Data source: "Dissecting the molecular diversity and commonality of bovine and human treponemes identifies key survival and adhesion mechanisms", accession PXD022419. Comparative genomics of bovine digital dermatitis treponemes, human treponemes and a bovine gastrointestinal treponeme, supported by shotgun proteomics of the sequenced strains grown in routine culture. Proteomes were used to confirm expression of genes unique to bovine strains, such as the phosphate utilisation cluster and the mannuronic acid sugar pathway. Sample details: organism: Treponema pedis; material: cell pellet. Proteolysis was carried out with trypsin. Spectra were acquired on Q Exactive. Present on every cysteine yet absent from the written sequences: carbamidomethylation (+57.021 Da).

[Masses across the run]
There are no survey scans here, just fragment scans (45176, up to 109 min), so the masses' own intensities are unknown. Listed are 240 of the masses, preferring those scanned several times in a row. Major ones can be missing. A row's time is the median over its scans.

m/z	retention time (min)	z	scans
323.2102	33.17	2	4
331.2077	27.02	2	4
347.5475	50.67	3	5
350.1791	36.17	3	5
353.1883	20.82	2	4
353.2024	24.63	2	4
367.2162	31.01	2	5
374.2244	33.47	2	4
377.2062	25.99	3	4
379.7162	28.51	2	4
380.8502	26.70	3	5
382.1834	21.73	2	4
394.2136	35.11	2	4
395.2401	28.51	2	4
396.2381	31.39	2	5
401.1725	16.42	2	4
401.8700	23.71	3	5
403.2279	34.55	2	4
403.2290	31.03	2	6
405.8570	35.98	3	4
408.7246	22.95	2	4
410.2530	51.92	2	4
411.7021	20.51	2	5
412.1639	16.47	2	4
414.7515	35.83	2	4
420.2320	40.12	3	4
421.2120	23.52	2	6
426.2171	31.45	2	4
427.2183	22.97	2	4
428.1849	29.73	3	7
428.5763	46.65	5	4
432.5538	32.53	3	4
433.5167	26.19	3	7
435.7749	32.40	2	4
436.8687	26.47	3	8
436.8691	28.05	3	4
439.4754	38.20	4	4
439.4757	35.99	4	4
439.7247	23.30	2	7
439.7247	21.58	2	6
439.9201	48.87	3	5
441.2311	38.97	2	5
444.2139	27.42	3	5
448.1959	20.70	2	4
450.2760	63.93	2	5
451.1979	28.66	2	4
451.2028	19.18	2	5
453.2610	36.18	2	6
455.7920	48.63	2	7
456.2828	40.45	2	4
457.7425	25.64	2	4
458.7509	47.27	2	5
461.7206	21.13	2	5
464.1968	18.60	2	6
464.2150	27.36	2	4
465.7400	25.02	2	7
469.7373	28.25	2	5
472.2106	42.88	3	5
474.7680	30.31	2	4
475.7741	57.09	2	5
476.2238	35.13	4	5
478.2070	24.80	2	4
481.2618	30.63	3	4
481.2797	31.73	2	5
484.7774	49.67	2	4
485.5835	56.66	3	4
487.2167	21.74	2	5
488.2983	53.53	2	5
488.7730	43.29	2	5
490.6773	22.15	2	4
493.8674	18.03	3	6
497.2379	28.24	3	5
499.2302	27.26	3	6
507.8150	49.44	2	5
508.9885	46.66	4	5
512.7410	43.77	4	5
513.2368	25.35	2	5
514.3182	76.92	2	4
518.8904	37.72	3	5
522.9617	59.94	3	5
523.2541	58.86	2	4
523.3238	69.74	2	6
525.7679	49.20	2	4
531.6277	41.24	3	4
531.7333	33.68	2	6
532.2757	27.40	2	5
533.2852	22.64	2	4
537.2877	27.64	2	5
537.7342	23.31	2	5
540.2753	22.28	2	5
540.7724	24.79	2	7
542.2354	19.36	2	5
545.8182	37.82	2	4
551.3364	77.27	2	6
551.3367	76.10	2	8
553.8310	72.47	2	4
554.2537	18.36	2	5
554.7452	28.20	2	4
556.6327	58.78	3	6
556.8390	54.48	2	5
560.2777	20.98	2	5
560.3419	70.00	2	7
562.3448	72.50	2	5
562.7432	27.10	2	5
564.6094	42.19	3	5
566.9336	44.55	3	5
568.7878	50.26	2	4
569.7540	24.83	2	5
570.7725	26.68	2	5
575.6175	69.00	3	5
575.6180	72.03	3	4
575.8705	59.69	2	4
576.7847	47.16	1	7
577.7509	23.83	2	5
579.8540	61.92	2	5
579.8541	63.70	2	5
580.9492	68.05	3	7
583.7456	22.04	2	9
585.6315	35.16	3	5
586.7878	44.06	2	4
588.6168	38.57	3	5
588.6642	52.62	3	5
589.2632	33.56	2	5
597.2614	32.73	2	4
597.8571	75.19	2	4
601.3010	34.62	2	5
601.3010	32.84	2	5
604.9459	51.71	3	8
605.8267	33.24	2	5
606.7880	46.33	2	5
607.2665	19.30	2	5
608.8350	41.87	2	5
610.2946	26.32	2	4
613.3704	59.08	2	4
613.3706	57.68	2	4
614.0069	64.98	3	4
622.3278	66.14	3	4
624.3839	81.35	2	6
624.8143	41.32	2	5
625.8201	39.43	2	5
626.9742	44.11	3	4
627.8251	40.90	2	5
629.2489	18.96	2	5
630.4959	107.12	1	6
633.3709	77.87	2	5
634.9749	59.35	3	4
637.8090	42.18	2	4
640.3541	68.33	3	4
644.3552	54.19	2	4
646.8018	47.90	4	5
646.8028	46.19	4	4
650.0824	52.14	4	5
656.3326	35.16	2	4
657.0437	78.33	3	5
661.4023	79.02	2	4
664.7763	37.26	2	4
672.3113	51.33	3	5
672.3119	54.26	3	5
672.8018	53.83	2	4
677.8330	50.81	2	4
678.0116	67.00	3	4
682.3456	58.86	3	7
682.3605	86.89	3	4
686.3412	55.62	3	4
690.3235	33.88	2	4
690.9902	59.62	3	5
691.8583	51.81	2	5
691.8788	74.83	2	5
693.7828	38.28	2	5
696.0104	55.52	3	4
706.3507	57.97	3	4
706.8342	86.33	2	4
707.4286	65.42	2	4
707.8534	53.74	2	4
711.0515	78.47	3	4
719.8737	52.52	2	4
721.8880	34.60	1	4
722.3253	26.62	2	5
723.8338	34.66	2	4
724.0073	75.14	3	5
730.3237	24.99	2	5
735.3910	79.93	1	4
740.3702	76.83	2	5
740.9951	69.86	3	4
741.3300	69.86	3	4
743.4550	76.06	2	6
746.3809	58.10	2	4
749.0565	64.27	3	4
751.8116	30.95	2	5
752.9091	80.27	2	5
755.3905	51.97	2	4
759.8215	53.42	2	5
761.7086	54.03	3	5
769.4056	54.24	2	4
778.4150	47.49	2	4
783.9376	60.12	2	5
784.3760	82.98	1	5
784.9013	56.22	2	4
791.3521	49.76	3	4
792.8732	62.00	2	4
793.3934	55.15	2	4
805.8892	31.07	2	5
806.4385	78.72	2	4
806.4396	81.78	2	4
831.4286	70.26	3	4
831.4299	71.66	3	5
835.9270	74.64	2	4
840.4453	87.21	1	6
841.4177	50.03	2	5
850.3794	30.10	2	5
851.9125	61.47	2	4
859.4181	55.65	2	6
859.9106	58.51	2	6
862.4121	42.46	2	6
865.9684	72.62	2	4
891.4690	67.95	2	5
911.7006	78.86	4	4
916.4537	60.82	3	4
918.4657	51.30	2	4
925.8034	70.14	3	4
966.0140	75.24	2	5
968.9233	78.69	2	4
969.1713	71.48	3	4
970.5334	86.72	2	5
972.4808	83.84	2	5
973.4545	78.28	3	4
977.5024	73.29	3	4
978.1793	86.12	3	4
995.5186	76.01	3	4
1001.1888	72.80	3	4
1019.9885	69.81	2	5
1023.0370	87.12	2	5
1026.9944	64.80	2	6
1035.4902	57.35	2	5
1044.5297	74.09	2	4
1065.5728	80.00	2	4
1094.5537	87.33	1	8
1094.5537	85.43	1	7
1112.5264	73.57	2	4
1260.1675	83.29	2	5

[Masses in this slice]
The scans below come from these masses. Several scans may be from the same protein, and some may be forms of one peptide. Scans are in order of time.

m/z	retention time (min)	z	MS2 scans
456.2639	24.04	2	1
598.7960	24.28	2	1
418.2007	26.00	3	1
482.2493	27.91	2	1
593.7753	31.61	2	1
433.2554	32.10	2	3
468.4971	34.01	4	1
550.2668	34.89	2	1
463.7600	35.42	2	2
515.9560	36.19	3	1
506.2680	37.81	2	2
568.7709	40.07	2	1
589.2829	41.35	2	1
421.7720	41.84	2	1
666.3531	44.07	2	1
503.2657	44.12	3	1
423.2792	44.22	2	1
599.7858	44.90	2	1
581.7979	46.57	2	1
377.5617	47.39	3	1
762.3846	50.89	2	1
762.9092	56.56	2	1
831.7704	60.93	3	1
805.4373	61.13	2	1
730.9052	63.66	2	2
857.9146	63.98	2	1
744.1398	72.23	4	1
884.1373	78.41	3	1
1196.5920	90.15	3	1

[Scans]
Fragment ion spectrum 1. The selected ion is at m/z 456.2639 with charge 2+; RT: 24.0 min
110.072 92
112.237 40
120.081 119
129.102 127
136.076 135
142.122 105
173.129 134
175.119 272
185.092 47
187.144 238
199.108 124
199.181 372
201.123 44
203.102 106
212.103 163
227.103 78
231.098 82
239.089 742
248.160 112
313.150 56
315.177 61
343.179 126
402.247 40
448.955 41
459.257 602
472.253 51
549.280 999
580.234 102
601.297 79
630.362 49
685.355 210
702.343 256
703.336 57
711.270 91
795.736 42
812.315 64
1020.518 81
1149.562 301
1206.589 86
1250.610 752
Candidate: IIPEPNTK
Posterior probability: 90%
From: Nickel ABC transporter periplasmicnickel-binding protein (TPE_2552, S6A963, Treponema pedis)
Peak identities: 459.257 -> y4; 199.181 -> a2; 685.355 -> y6; 129.102 -> y1-H2O; 343.179 -> y6^2; 248.160 -> y2
Looks chimeric with: ITETVRDPNYR (3+, m/z 455.24): 175.119 -> y1; 549.280 -> y4; 1020.518 -> y8; 1149.562 -> y9; 1250.610 -> y10

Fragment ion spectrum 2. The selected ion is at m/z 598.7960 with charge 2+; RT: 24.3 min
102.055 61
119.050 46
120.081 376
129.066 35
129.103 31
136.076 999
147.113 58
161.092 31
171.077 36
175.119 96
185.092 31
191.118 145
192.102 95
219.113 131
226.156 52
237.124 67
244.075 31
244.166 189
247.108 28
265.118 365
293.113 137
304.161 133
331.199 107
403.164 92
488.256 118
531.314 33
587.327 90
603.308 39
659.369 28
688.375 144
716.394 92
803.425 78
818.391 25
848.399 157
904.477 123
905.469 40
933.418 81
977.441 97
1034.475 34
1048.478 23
Candidate: YETSGGASLSPK
Posterior probability: 99%
From: Lipoprotein (TPE_2505, S5ZQP3, Treponema pedis)
Peak identities: 136.076 -> immonium Y; 265.118 -> a2; 244.166 -> y2; 293.113 -> b2; 904.477 -> y10; 331.199 -> y3; 716.394 -> y8; 803.425 -> y9; 102.055 -> immonium E; 147.113 -> y1; 226.156 -> y2-H2O; 129.066 -> internal-GA; 531.314 -> y5; 129.103 -> y1-H2O; 185.092 -> internal-SP; 659.369 -> y7
Looks chimeric with: FAECTVANQR (2+, m/z 598.28): 175.119 -> y1; 219.113 -> b2; 488.256 -> y4; 587.327 -> y5; 688.375 -> y6; 848.399 -> y7; 977.441 -> y8; 1048.478 -> y9

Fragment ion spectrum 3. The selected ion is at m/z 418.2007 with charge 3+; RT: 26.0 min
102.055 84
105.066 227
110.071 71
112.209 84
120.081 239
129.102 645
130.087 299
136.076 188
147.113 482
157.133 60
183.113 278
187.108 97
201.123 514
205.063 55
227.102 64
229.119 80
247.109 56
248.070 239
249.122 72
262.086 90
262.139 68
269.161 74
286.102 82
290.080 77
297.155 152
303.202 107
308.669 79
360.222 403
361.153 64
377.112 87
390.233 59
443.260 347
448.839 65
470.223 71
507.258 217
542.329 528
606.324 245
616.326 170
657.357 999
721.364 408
Candidate: SCEFIPEKDK
Posterior probability: 90%
From: Signal recognition particle-docking protein sY (sY, S6A4H6, Treponema pedis)
Peak identities: 129.102 -> y1-H2O; 147.113 -> y1; 130.087 -> y1-NH3; 120.081 -> immonium F; 248.070 -> b2; 616.326 -> y5; 187.108 -> y3-NH3^2; 377.112 -> b3; 102.055 -> immonium E; 308.669 -> y5^2; 470.223 -> internal-PEKD; 262.139 -> y2; 390.233 -> y3

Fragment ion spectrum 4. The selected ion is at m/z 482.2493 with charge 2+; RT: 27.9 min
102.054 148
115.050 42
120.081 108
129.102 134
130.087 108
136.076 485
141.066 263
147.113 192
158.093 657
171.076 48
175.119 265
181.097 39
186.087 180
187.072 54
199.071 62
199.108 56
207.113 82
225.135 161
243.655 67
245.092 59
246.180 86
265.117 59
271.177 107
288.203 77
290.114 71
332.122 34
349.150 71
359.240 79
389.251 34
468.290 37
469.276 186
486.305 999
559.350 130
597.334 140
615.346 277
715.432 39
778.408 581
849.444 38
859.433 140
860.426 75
Candidate: NAYEPTLR
Posterior probability: 99%
From: Nickel ABC transporter periplasmicnickel-binding protein (TPE_2552, S6A963, Treponema pedis)
Peak identities: 486.305 -> y4; 158.093 -> a2; 778.408 -> y6; 136.076 -> immonium Y; 615.346 -> y5; 175.119 -> y1; 469.276 -> y4-NH3; 186.087 -> b2; 102.054 -> immonium E; 597.334 -> y5-H2O; 271.177 -> y2-NH3; 288.203 -> y2; 349.150 -> b3; 243.655 -> y4^2; 199.108 -> internal-PT; 181.097 -> internal-PT-H2O; 849.444 -> y7; 468.290 -> y4-H2O; 332.122 -> b3-NH3; 389.251 -> y3

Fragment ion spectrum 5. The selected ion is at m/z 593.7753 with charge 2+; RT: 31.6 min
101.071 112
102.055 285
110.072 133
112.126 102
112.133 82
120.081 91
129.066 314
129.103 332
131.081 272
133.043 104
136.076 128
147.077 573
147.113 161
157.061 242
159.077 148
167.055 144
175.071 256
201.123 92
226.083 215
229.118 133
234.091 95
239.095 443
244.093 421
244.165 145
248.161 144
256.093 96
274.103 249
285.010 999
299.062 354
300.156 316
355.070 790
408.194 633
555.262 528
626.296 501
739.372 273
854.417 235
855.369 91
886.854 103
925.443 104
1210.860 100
Candidate: SSSADLAFCTK
Posterior probability: 99%
From: Uncharacterized protein (FUT82_14435, A0AAE6IX86, Treponema phagedenis)
Peak identities: 408.194 -> y3; 147.077 -> a2; 555.262 -> y4; 626.296 -> y5; 244.093 -> b3-H2O; 129.103 -> y1-H2O; 300.156 -> internal-ADL; 739.372 -> y6; 175.071 -> b2; 274.103 -> internal-SAD; 157.061 -> b2-H2O; 854.417 -> y7; 147.113 -> y1; 248.161 -> y2; 925.443 -> y8; 133.043 -> immonium C(cam); 256.093 -> internal-SAD-H2O; 120.081 -> immonium F

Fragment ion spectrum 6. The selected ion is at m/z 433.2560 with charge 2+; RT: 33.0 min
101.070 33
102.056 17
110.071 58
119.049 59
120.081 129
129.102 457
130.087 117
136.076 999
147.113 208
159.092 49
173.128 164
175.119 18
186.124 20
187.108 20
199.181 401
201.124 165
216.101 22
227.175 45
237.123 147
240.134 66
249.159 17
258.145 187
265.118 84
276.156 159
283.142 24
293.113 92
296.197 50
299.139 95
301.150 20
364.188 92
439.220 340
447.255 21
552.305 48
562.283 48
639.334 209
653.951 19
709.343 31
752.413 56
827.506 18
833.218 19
Candidate: ILSIYEK
Posterior probability: 99%
From: DUF721 domain-containing protein (TPE_0779, S5ZT30, Treponema pedis)
Peak identities: 136.076 -> immonium Y; 129.102 -> y1-H2O; 199.181 -> a2; 439.220 -> y3; 639.334 -> y5; 147.113 -> y1; 258.145 -> y2-H2O; 201.124 -> internal-LS; 173.128 -> internal-LS-CO; 276.156 -> y2; 130.087 -> y1-NH3; 293.113 -> internal-YE; 364.188 -> internal-SIY; 265.118 -> internal-YE-CO; 752.413 -> y6; 296.197 -> b3-H2O; 552.305 -> y4; 227.175 -> b2; 102.056 -> immonium E

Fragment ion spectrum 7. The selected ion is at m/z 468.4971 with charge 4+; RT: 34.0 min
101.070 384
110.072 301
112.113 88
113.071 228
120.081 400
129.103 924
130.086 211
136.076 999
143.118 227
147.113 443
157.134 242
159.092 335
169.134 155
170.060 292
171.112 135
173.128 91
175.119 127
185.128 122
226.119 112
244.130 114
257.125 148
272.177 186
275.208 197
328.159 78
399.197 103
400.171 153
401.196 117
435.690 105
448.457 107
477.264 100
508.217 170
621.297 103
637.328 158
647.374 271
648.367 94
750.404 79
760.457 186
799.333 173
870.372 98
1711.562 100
Candidate: LPSHADYQAQLGLSDKK
Posterior probability: 90%
From: Nickel ABC transporter periplasmicnickel-binding protein (TPE_2552, S6A963, Treponema pedis)
Peak identities: 136.076 -> immonium Y; 129.103 -> y1-H2O; 147.113 -> y1; 101.070 -> immonium Q; 110.072 -> immonium H; 647.374 -> y6; 130.086 -> y1-NH3; 275.208 -> y2; 760.457 -> y7; 508.217 -> internal-PSHAD; 621.297 -> b6; 477.264 -> y4; 328.159 -> internal-QAQ

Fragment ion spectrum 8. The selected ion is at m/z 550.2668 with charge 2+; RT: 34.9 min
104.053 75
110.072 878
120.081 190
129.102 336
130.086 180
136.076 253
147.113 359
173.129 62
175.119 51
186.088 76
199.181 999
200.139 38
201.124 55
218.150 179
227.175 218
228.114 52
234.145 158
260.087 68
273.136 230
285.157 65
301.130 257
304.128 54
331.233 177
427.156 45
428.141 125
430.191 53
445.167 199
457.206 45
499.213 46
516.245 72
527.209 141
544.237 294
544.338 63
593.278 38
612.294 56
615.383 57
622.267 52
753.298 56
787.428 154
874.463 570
Candidate: HYFSSMISK
Posterior probability: 99%
From: Uncharacterized protein (FUT82_14435, A0AAE6IX86, Treponema phagedenis)
Peak identities: 110.072 -> immonium H; 147.113 -> y1; 129.102 -> y1-H2O; 301.130 -> b2; 136.076 -> immonium Y; 273.136 -> a2; 120.081 -> immonium F; 130.086 -> y1-NH3; 234.145 -> y2; 104.053 -> immonium M; 753.298 -> b6; 430.191 -> b3-H2O; 622.267 -> b5

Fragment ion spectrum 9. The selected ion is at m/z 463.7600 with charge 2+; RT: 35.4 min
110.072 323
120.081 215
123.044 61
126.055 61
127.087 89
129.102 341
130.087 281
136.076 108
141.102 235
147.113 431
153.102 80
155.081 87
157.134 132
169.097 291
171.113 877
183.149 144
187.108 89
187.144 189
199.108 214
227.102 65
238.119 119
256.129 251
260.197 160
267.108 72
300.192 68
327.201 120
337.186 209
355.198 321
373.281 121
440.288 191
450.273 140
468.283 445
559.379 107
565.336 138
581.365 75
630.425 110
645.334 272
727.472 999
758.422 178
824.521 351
Candidate: APIGTGPWK
Posterior probability: 90%
From: Nickel ABC transporter periplasmicnickel-binding protein (TPE_2552, S6A963, Treponema pedis)
Peak identities: 147.113 -> y1; 129.102 -> y1-H2O; 169.097 -> b2; 130.087 -> y1-NH3; 645.334 -> y6; 141.102 -> a2; 758.422 -> y7
Looks chimeric with: TPPASVLIK (2+, m/z 463.29): 199.108 -> b2; 260.197 -> y2; 373.281 -> y3; 559.379 -> y5; 727.472 -> y7; 824.521 -> y8

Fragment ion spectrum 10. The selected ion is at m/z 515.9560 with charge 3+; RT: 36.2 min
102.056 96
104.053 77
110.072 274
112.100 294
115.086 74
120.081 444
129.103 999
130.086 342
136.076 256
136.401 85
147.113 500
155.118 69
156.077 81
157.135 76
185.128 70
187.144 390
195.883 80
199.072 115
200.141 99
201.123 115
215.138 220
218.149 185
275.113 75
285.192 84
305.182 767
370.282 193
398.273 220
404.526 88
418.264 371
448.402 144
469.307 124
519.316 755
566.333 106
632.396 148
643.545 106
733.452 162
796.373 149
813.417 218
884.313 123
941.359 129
Candidate: KGVIANDDTLTISAK
Posterior probability: 99%
From: Uncharacterized protein (TPE_2009, S6A137, Treponema pedis)
Peak identities: 129.103 -> y1-H2O; 305.182 -> y3; 519.316 -> y5; 147.113 -> y1; 187.144 -> internal-TL-CO; 418.264 -> y4; 130.086 -> y1-NH3; 398.273 -> b4; 215.138 -> internal-TL; 813.417 -> b8; 370.282 -> a4; 218.149 -> y2; 733.452 -> y7; 796.373 -> b8-NH3; 632.396 -> y6; 469.307 -> b5; 201.123 -> y2-NH3; 566.333 -> b6-NH3; 200.141 -> y2-H2O; 285.192 -> b3; 157.135 -> internal-IA-CO; 185.128 -> internal-IA

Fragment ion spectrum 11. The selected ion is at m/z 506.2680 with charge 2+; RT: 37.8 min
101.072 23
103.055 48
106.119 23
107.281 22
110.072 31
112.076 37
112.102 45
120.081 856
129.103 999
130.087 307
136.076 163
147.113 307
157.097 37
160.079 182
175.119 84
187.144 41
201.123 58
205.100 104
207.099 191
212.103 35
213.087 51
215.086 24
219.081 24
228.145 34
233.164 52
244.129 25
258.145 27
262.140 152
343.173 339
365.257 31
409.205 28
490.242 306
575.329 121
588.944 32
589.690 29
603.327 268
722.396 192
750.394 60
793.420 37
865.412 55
Candidate: RADFLFDK
Posterior probability: 99%
From: Nickel ABC transporter periplasmicnickel-binding protein (TPE_2552, S6A963, Treponema pedis)
Peak identities: 129.103 -> y1-H2O; 120.081 -> immonium F; 343.173 -> b3; 147.113 -> y1; 130.087 -> y1-NH3; 490.242 -> b4; 603.327 -> b5; 722.396 -> a6; 262.140 -> y2; 575.329 -> a5; 750.394 -> b6; 865.412 -> b7; 228.145 -> b2; 409.205 -> y3; 244.129 -> y2-H2O

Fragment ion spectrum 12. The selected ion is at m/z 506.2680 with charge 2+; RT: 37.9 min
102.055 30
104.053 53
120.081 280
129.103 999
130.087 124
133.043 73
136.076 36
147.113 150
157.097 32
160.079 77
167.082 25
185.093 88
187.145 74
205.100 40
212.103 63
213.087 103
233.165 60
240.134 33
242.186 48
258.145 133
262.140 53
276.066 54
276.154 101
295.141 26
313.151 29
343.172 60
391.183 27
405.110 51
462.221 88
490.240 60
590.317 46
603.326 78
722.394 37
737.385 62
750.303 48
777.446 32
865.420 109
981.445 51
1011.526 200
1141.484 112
The same precursor as scan 11 and at about the same time. Recurring here: scan 11's b3, b4, b5, b7, y1 and y2.
Candidate: RADFLFDK
Posterior probability: 99%
From: Nickel ABC transporter periplasmicnickel-binding protein (TPE_2552, S6A963, Treponema pedis)
Peak identities: 129.103 -> y1-H2O; 120.081 -> immonium F; 1011.526 -> precursor; 147.113 -> y1; 130.087 -> y1-NH3; 865.420 -> b7; 603.326 -> b5; 490.240 -> b4; 343.172 -> b3; 262.140 -> y2

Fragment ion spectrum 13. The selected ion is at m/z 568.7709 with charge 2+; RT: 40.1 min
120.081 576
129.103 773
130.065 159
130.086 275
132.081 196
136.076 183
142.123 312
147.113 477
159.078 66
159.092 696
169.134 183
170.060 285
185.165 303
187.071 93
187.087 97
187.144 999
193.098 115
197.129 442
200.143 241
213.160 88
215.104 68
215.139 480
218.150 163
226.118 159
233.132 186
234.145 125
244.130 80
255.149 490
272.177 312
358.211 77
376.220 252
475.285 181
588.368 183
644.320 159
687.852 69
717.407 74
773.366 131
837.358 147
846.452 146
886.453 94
Candidate: WLEADDM[Oxidation]LK
Posterior probability: 90%
From: Lipoprotein (TPE_2505, S5ZQP3, Treponema pedis)
Peak identities: 129.103 -> y1-H2O; 159.092 -> immonium W; 147.113 -> y1; 272.177 -> a2; 130.086 -> y1-NH3; 837.358 -> y7; 773.366 -> y7-CH4SO; 886.453 -> y8-CH4SO
Looks chimeric with: ITLVDADKEEIVGTAK (3+, m/z 567.98): 215.139 -> b2; 218.150 -> y2; 376.220 -> y4; 475.285 -> y5; 588.368 -> y6; 846.452 -> y8

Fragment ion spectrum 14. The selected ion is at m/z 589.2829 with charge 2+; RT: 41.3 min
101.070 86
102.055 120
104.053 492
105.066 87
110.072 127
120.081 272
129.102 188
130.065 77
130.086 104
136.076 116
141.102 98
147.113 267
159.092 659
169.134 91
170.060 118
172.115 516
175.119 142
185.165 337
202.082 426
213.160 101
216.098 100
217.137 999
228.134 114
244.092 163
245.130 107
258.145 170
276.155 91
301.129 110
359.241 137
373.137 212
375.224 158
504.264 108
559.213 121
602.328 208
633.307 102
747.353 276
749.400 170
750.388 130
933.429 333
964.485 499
Candidate: MLWNEEVEK
Posterior probability: 99%
From: Uncharacterized protein (FUT82_14435, A0AAE6IX86, Treponema phagedenis)
Peak identities: 217.137 -> a2; 159.092 -> immonium W; 104.053 -> immonium M; 933.429 -> y7; 747.353 -> y6; 147.113 -> y1; 373.137 -> internal-NEE; 129.102 -> y1-H2O; 258.145 -> y2-H2O; 244.092 -> internal-NE; 375.224 -> y3; 559.213 -> internal-WNEE; 102.055 -> immonium E; 301.129 -> internal-WN; 504.264 -> y4; 245.130 -> b2; 130.086 -> y1-NH3; 633.307 -> y5; 216.098 -> internal-NE-CO; 276.155 -> y2

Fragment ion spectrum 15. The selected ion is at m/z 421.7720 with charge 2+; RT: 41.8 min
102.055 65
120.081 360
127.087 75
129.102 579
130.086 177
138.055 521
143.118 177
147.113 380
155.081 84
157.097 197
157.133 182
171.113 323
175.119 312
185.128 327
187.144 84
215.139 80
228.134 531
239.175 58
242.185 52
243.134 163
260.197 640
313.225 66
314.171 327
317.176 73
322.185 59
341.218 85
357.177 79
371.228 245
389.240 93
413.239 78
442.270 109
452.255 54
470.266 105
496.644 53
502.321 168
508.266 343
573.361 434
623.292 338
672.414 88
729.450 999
Candidate: IGVALELK
Posterior probability: 99%
From: Nickel ABC transporter periplasmicnickel-binding protein (TPE_2552, S6A963, Treponema pedis)
Peak identities: 729.450 -> y7; 260.197 -> y2; 129.102 -> y1-H2O; 228.134 -> internal-GVA; 573.361 -> y5; 147.113 -> y1; 185.128 -> internal-AL; 314.171 -> internal-ALE; 171.113 -> b2; 371.228 -> y3-H2O; 157.097 -> internal-GV; 157.133 -> internal-AL-CO; 130.086 -> y1-NH3; 143.118 -> a2; 502.321 -> y4; 243.134 -> internal-LE; 389.240 -> y3; 341.218 -> b4; 215.139 -> internal-LE-CO; 413.239 -> internal-VALE; 313.225 -> a4; 102.055 -> immonium E; 242.185 -> a3

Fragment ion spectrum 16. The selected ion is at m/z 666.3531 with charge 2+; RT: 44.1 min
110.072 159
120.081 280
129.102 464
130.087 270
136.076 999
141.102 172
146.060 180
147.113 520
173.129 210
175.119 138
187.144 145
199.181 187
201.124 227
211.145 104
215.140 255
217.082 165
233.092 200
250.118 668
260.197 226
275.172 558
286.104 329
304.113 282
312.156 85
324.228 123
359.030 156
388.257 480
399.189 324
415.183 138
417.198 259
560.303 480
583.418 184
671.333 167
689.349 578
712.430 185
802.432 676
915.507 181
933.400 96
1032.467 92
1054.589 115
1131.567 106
Candidate: LSDTLIEGDIGAK
Posterior probability: 90%
From: Signal recognition particle-docking protein sY (sY, S6A4H6, Treponema pedis)
Peak identities: 802.432 -> y8; 689.349 -> y7; 275.172 -> y3; 147.113 -> y1; 388.257 -> y4; 560.303 -> y6; 129.102 -> y1-H2O; 286.104 -> internal-SDT-H2O; 399.189 -> b4-H2O; 304.113 -> internal-SDT; 130.087 -> y1-NH3; 417.198 -> b4; 215.140 -> internal-TL; 201.124 -> b2; 173.129 -> a2; 915.507 -> y9; 671.333 -> y7-H2O; 217.082 -> internal-DT; 187.144 -> internal-TL-CO; 415.183 -> internal-IEGD

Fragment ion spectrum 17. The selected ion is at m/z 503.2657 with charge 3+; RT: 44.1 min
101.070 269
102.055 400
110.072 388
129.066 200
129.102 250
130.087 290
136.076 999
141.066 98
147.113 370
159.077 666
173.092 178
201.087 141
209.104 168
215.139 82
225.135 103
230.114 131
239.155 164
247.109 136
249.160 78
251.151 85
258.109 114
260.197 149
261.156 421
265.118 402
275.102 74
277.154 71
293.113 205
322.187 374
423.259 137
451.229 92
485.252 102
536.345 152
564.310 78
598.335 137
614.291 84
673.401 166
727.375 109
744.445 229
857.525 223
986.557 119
Candidate: TGAEYEIAHIYIK
Posterior probability: 99%
From: Lipoprotein (TPE_2505, S5ZQP3, Treponema pedis)
Peak identities: 136.076 -> immonium Y; 159.077 -> b2; 265.118 -> internal-EY-CO; 102.055 -> immonium E; 110.072 -> immonium H; 322.187 -> internal-IAH; 147.113 -> y1; 130.087 -> y1-NH3; 101.070 -> internal-GA-CO; 129.102 -> y1-H2O; 744.445 -> y6; 857.525 -> y7; 293.113 -> internal-EY; 129.066 -> internal-GA; 173.092 -> internal-AE-CO; 209.104 -> internal-AH; 673.401 -> y5; 536.345 -> y4; 260.197 -> y2; 201.087 -> internal-AE; 423.259 -> y3; 230.114 -> b3; 258.109 -> internal-GAE; 485.252 -> internal-AHIY; 141.066 -> b2-H2O; 451.229 -> internal-EIAH; 251.151 -> internal-HI; 249.160 -> internal-IY-CO; 275.102 -> internal-EY-H2O; 277.154 -> internal-IY

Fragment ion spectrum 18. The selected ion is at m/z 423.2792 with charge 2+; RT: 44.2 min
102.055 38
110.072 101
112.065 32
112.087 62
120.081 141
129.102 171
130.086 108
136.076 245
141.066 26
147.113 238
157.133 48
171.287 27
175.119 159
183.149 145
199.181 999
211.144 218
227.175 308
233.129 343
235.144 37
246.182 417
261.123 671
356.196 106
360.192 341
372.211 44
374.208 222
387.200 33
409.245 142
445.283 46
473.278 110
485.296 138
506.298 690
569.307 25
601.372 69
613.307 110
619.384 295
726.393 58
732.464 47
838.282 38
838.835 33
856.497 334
Candidate: IILPYVK
Posterior probability: 99%
From: Signal recognition particle-docking protein sY (sY, S6A4H6, Treponema pedis)
Peak identities: 199.181 -> a2; 506.298 -> y4; 261.123 -> internal-PY; 246.182 -> y2; 233.129 -> internal-PY-CO; 360.192 -> internal-PYV; 227.175 -> b2; 619.384 -> y5; 136.076 -> immonium Y; 147.113 -> y1; 374.208 -> internal-LPY; 211.144 -> internal-LP; 129.102 -> y1-H2O; 183.149 -> internal-LP-CO; 409.245 -> y3; 473.278 -> internal-LPYV; 130.086 -> y1-NH3; 732.464 -> y6

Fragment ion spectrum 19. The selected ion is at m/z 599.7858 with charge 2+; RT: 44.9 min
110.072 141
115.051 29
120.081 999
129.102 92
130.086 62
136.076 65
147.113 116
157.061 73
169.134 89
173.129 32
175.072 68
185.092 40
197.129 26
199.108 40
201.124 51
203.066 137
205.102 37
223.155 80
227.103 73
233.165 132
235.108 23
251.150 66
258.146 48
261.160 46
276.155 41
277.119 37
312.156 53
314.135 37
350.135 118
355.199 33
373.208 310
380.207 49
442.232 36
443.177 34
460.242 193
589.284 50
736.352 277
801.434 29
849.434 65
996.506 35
Candidate: SDFIFESPEK
Posterior probability: 99%
From: Uncharacterized protein (FUT82_14435, A0AAE6IX86, Treponema phagedenis)
Peak identities: 120.081 -> immonium F; 373.208 -> y3; 736.352 -> y6; 460.242 -> y4; 203.066 -> b2; 233.165 -> internal-FI-CO; 350.135 -> b3; 147.113 -> y1; 129.102 -> y1-H2O; 227.103 -> internal-PE; 175.072 -> a2; 849.434 -> y7; 130.086 -> y1-NH3; 589.284 -> y5; 258.146 -> y2-H2O; 261.160 -> internal-FI; 276.155 -> y2; 185.092 -> internal-SP; 199.108 -> internal-PE-CO; 314.135 -> internal-ESP; 277.119 -> internal-FE; 442.232 -> y4-H2O; 996.506 -> y8; 443.177 -> internal-ESPE; 355.199 -> y3-H2O

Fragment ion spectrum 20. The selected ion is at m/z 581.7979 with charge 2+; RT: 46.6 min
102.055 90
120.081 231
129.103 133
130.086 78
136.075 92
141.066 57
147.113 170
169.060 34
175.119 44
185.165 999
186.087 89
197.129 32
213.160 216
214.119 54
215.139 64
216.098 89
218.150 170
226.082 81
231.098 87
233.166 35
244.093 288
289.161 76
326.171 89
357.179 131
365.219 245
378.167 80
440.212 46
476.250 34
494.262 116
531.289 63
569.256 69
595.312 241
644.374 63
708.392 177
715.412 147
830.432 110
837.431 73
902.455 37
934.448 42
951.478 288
Candidate: ANFDALLENR
Posterior probability: 99%
From: Nickel ABC transporter periplasmicnickel-binding protein (TPE_2552, S6A963, Treponema pedis)
Peak identities: 120.081 -> immonium F; 715.412 -> y6; 830.432 -> y7; 102.055 -> immonium E; 186.087 -> b2; 289.161 -> y2; 644.374 -> y5; 531.289 -> y4; 175.119 -> y1; 169.060 -> b2-NH3

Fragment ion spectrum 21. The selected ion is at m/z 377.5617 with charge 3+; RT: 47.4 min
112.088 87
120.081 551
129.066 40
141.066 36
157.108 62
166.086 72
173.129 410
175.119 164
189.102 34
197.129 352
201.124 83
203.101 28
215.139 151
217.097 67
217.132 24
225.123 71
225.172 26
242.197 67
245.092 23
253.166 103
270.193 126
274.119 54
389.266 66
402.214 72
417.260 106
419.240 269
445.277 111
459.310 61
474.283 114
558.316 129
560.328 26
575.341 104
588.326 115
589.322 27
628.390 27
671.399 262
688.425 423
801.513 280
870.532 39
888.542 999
Candidate: ELSLIRPFR
Posterior probability: 99%
From: Nickel ABC transporter periplasmicnickel-binding protein (TPE_2552, S6A963, Treponema pedis)
Peak identities: 888.542 -> y7; 120.081 -> immonium F; 688.425 -> y5; 173.129 -> internal-LS-CO; 801.513 -> y6; 419.240 -> y3; 671.399 -> y5-NH3; 175.119 -> y1; 215.139 -> a2; 558.316 -> y4-NH3; 270.193 -> internal-IR; 575.341 -> y4; 112.088 -> immonium R-NH3; 201.124 -> internal-LS; 402.214 -> y3-NH3; 225.123 -> b2-H2O; 242.197 -> internal-IR-CO; 157.108 -> y1-H2O; 870.532 -> y7-H2O

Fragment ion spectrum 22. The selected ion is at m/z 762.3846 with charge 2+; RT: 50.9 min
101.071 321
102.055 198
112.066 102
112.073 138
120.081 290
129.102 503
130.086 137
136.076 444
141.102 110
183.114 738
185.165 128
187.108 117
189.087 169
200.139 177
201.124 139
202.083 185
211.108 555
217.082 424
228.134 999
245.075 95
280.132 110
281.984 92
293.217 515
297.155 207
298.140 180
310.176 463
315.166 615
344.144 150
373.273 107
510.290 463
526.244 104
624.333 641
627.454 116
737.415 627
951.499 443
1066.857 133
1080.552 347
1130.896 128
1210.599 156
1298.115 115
Candidate: LNSEEDVLNSLYK
Posterior probability: 99%
From: Signal recognition particle-docking protein sY (sY, S6A4H6, Treponema pedis)
Peak identities: 228.134 -> b2; 183.114 -> internal-SL-H2O; 624.333 -> y5; 737.415 -> y6; 315.166 -> b3; 211.108 -> b2-NH3; 129.102 -> y1-H2O; 310.176 -> y2; 510.290 -> y4; 136.076 -> immonium Y; 951.499 -> y8; 217.082 -> internal-SE; 1080.552 -> y9; 297.155 -> b3-H2O; 102.055 -> immonium E; 202.083 -> internal-NS; 298.140 -> b3-NH3; 200.139 -> a2; 189.087 -> internal-SE-CO; 344.144 -> internal-EDV; 201.124 -> internal-SL; 130.086 -> y1-NH3; 245.075 -> internal-ED

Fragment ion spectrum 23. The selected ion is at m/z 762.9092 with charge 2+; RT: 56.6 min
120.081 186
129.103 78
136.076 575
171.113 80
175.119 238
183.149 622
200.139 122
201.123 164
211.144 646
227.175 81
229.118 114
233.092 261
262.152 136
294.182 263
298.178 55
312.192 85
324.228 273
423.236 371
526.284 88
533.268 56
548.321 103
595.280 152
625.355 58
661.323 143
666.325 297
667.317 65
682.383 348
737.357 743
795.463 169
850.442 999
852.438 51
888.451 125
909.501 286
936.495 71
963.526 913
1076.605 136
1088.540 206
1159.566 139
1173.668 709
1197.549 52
Candidate: YSTPIILAAGDTFR
Posterior probability: 99%
From: Signal recognition particle-docking protein sY (sY, S6A4H6, Treponema pedis)
Peak identities: 850.442 -> y8; 963.526 -> y9; 737.357 -> y7; 1173.668 -> y11; 211.144 -> internal-PI; 183.149 -> internal-PI-CO; 136.076 -> immonium Y; 423.236 -> y3; 666.325 -> y6; 324.228 -> internal-PII; 294.182 -> internal-TPI-H2O; 233.092 -> b2-H2O; 175.119 -> y1; 120.081 -> immonium F; 595.280 -> y5; 1076.605 -> y10; 312.192 -> internal-TPI; 227.175 -> internal-II

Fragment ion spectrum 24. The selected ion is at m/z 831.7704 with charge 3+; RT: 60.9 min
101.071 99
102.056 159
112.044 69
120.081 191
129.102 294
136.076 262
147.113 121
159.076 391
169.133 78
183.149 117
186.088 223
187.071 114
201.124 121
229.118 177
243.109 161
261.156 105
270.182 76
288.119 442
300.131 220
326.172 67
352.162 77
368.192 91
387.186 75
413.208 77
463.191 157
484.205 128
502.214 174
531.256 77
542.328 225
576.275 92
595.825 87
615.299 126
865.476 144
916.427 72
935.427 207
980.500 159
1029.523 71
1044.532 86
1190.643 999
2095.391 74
Candidate: TGEVDLIYGGGQIPLDSFNELKK
Posterior probability: 90%
From: Nickel ABC transporter periplasmicnickel-binding protein (TPE_2552, S6A963, Treponema pedis)
Peak identities: 1190.643 -> y10; 288.119 -> b3; 159.076 -> b2; 129.102 -> y1-H2O; 136.076 -> immonium Y; 186.088 -> internal-GQ; 300.131 -> internal-GGGQ; 120.081 -> immonium F; 229.118 -> internal-EV; 502.214 -> b5; 243.109 -> internal-GGQ; 102.056 -> immonium E; 980.500 -> y8; 865.476 -> y7; 484.205 -> b5-H2O; 615.299 -> b6; 201.124 -> internal-EV-CO; 147.113 -> y1; 187.071 -> internal-GE; 101.071 -> immonium Q; 595.825 -> y10^2; 387.186 -> b4; 326.172 -> internal-PLD

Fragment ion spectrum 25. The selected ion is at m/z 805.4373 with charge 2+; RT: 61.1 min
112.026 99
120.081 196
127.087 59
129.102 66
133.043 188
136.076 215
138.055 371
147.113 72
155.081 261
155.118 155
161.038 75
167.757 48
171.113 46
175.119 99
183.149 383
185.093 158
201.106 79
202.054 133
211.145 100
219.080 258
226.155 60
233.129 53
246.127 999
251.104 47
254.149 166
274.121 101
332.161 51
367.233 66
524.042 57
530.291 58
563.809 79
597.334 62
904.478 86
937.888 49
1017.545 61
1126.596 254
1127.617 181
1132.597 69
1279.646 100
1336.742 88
Candidate: CIPLPGVLYYSTVK
Posterior probability: 90%
From: arsenite-transporting ATPase (TPE_1249, S6A8F6, Treponema pedis)
Peak identities: 246.127 -> a2; 1126.596 -> y10; 136.076 -> immonium Y; 133.043 -> a1; 254.149 -> internal-PGV; 274.121 -> b2; 1336.742 -> y12; 563.809 -> y10^2; 147.113 -> y1; 129.102 -> y1-H2O; 367.233 -> internal-LPGV; 597.334 -> y5

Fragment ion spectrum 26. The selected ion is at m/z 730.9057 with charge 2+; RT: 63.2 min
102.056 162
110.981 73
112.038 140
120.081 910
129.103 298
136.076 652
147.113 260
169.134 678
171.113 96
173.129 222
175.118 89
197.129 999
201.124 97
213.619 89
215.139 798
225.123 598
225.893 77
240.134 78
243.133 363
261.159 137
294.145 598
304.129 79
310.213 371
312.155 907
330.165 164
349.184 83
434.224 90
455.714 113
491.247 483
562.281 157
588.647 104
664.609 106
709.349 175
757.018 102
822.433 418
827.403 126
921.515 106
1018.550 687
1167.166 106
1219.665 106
Candidate: ELSLPVLFAGTGEK
Posterior probability: 99%
From: Signal recognition particle-docking protein sY (sY, S6A4H6, Treponema pedis)
Peak identities: 197.129 -> internal-PV; 120.081 -> immonium F; 312.155 -> b3-H2O; 215.139 -> a2; 1018.550 -> y10; 169.134 -> internal-PV-CO; 225.123 -> b2-H2O; 491.247 -> y5; 822.433 -> y8; 310.213 -> internal-LPV; 243.133 -> b2; 129.103 -> y1-H2O; 147.113 -> y1; 173.129 -> internal-LS-CO; 709.349 -> y7; 330.165 -> b3; 102.056 -> a1; 562.281 -> y6; 261.159 -> internal-LF; 921.515 -> y9; 201.124 -> internal-LS; 434.224 -> y4

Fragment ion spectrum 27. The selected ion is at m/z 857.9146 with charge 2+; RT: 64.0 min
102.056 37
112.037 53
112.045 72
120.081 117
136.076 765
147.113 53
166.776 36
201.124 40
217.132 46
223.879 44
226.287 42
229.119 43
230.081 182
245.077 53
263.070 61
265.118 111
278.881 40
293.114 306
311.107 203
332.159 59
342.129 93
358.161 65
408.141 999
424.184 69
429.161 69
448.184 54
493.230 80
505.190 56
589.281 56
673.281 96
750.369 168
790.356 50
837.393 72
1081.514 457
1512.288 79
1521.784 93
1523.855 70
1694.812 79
Candidate: YEDLIPFSPEDYVK
Posterior probability: 90%
From: Signal recognition particle-docking protein sY (sY, S6A4H6, Treponema pedis)
Peak identities: 408.141 -> b3; 136.076 -> immonium Y; 1081.514 -> y9; 293.114 -> b2; 750.369 -> y6; 120.081 -> immonium F; 265.118 -> a2; 673.281 -> internal-PFSPED; 342.129 -> internal-PED; 837.393 -> y7; 429.161 -> internal-SPED; 358.161 -> internal-EDL; 332.159 -> internal-PFS; 589.281 -> y10-NH3^2; 505.190 -> internal-PEDY; 147.113 -> y1; 245.077 -> internal-ED; 229.119 -> internal-DL; 201.124 -> internal-DL-CO; 102.056 -> immonium E

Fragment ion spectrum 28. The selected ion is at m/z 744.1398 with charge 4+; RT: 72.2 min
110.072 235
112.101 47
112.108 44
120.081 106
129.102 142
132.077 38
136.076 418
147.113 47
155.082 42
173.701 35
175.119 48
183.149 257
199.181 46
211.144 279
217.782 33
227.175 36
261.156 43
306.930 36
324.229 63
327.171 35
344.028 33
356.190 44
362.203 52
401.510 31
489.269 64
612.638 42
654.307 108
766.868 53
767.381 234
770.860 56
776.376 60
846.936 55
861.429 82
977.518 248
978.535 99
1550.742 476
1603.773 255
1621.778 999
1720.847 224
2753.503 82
Candidate: ELTHELLTAFHEEAVYIPLLYETNK
Posterior probability: 90%
From: Nickel ABC transporter periplasmicnickel-binding protein (TPE_2552, S6A963, Treponema pedis)
Peak identities: 1621.778 -> b14; 1550.742 -> b13; 136.076 -> immonium Y; 211.144 -> internal-IP; 183.149 -> internal-IP-CO; 1603.773 -> b14-H2O; 977.518 -> y8; 110.072 -> immonium H; 767.381 -> y6; 1720.847 -> b15; 129.102 -> y1-H2O; 654.307 -> y5; 120.081 -> immonium F; 489.269 -> y8^2; 324.229 -> internal-IPL; 766.868 -> b13-H2O^2; 362.203 -> y3; 147.113 -> y1; 199.181 -> internal-LL-CO; 261.156 -> y2; 227.175 -> internal-LL

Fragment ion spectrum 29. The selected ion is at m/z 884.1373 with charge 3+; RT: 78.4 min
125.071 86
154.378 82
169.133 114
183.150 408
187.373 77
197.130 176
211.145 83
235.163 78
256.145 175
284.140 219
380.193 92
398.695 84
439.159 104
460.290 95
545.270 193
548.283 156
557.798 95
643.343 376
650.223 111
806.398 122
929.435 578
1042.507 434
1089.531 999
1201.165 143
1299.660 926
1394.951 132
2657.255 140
Candidate: ELHSVFTDIPVIPIPWYPEEIR
Posterior probability: 90%
From: arsenite-transporting ATPase (TPE_1249, S6A8F6, Treponema pedis)
Peak identities: 1089.531 -> y8; 1299.660 -> y10; 929.435 -> b8; 1042.507 -> b9; 183.150 -> internal-IP-CO; 643.343 -> y5; 284.140 -> internal-PW; 545.270 -> y8^2; 197.130 -> internal-PV; 256.145 -> internal-PW-CO; 548.283 -> b5-H2O; 806.398 -> y6; 169.133 -> internal-PV-CO; 380.193 -> b3; 211.145 -> internal-IP

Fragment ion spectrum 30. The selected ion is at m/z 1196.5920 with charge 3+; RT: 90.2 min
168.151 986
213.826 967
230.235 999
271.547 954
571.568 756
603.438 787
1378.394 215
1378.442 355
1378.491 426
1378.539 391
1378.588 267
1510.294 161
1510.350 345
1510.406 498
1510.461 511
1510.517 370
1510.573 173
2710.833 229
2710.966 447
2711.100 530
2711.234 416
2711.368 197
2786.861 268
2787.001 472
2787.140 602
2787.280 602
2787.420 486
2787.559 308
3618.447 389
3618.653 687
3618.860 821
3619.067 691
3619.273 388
Candidate: no reliable match

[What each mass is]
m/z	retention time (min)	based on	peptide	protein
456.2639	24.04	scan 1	IIPEPNTK	Nickel ABC transporter periplasmicnickel-binding protein (S6A963)
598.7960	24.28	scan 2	YETSGGASLSPK	Lipoprotein (S5ZQP3)
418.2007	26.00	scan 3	SCEFIPEKDK	Signal recognition particle-docking protein sY (S6A4H6)
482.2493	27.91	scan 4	NAYEPTLR	Nickel ABC transporter periplasmicnickel-binding protein (S6A963)
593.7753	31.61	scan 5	SSSADLAFCTK	Uncharacterized protein (A0AAE6IX86)
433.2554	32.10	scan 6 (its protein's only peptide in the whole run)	ILSIYEK	DUF721 domain-containing protein (S5ZT30) (rests on one peptide)
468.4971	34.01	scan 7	LPSHADYQAQLGLSDKK	Nickel ABC transporter periplasmicnickel-binding protein (S6A963)
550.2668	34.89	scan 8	HYFSSMISK	Uncharacterized protein (A0AAE6IX86)
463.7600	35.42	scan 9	APIGTGPWK	Nickel ABC transporter periplasmicnickel-binding protein (S6A963)
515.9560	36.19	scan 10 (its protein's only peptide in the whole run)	KGVIANDDTLTISAK	Uncharacterized protein (S6A137) (rests on one peptide)
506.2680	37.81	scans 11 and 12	RADFLFDK	Nickel ABC transporter periplasmicnickel-binding protein (S6A963)
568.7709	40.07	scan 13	WLEADDM[Oxidation]LK	Lipoprotein (S5ZQP3)
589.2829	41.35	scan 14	MLWNEEVEK	Uncharacterized protein (A0AAE6IX86)
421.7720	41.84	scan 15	IGVALELK	Nickel ABC transporter periplasmicnickel-binding protein (S6A963)
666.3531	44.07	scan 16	LSDTLIEGDIGAK	Signal recognition particle-docking protein sY (S6A4H6)
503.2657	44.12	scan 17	TGAEYEIAHIYIK	Lipoprotein (S5ZQP3)
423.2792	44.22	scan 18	IILPYVK	Signal recognition particle-docking protein sY (S6A4H6)
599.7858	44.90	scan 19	SDFIFESPEK	Uncharacterized protein (A0AAE6IX86)
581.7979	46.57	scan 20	ANFDALLENR	Nickel ABC transporter periplasmicnickel-binding protein (S6A963)
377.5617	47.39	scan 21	ELSLIRPFR	Nickel ABC transporter periplasmicnickel-binding protein (S6A963)
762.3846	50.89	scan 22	LNSEEDVLNSLYK	Signal recognition particle-docking protein sY (S6A4H6)
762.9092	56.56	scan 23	YSTPIILAAGDTFR	Signal recognition particle-docking protein sY (S6A4H6)
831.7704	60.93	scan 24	TGEVDLIYGGGQIPLDSFNELKK	Nickel ABC transporter periplasmicnickel-binding protein (S6A963)
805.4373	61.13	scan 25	CIPLPGVLYYSTVK	arsenite-transporting ATPase (S6A8F6)
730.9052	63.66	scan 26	ELSLPVLFAGTGEK	Signal recognition particle-docking protein sY (S6A4H6)
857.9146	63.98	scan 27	YEDLIPFSPEDYVK	Signal recognition particle-docking protein sY (S6A4H6)
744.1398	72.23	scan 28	ELTHELLTAFHEEAVYIPLLYETNK	Nickel ABC transporter periplasmicnickel-binding protein (S6A963)
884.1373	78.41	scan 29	ELHSVFTDIPVIPIPWYPEEIR	arsenite-transporting ATPase (S6A8F6)
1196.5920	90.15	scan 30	unknown	-

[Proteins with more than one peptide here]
- Scans 1, 4, 7, 9, 11, 12, 15, 20, 21, 24 and 28: 10 peptides of Nickel ABC transporter periplasmicnickel-binding protein (TPE_2552, S6A963, Treponema pedis). These scans cover residues 104-113, 142-158, 176-184, 216-223, 229-251, 304-311, 381-388, 427-443 and 463-487 of its 514 residues.
- Scans 2, 13 and 17: 3 peptides of Lipoprotein (TPE_2505, S5ZQP3, Treponema pedis). These scans cover residues 80-92, 96-104 and 110-121 of its 194 residues.
- Scans 3, 16, 18, 22, 23, 26 and 27: 7 peptides of Signal recognition particle-docking protein sY (sY, S6A4H6, Treponema pedis). These scans cover residues 29-41, 59-88, 117-130 and 260-287 of its 293 residues.
- Scans 5, 8, 14 and 19: 4 peptides of Uncharacterized protein (FUT82_14435, A0AAE6IX86, Treponema phagedenis). These scans cover residues 1-9, 92-102, 215-224 and 248-256 of its 288 residues.
- Scans 25 and 29: 2 peptides of arsenite-transporting ATPase (TPE_1249, S6A8F6, Treponema pedis). These scans cover residues 269-290 and 360-373 of its 399 residues.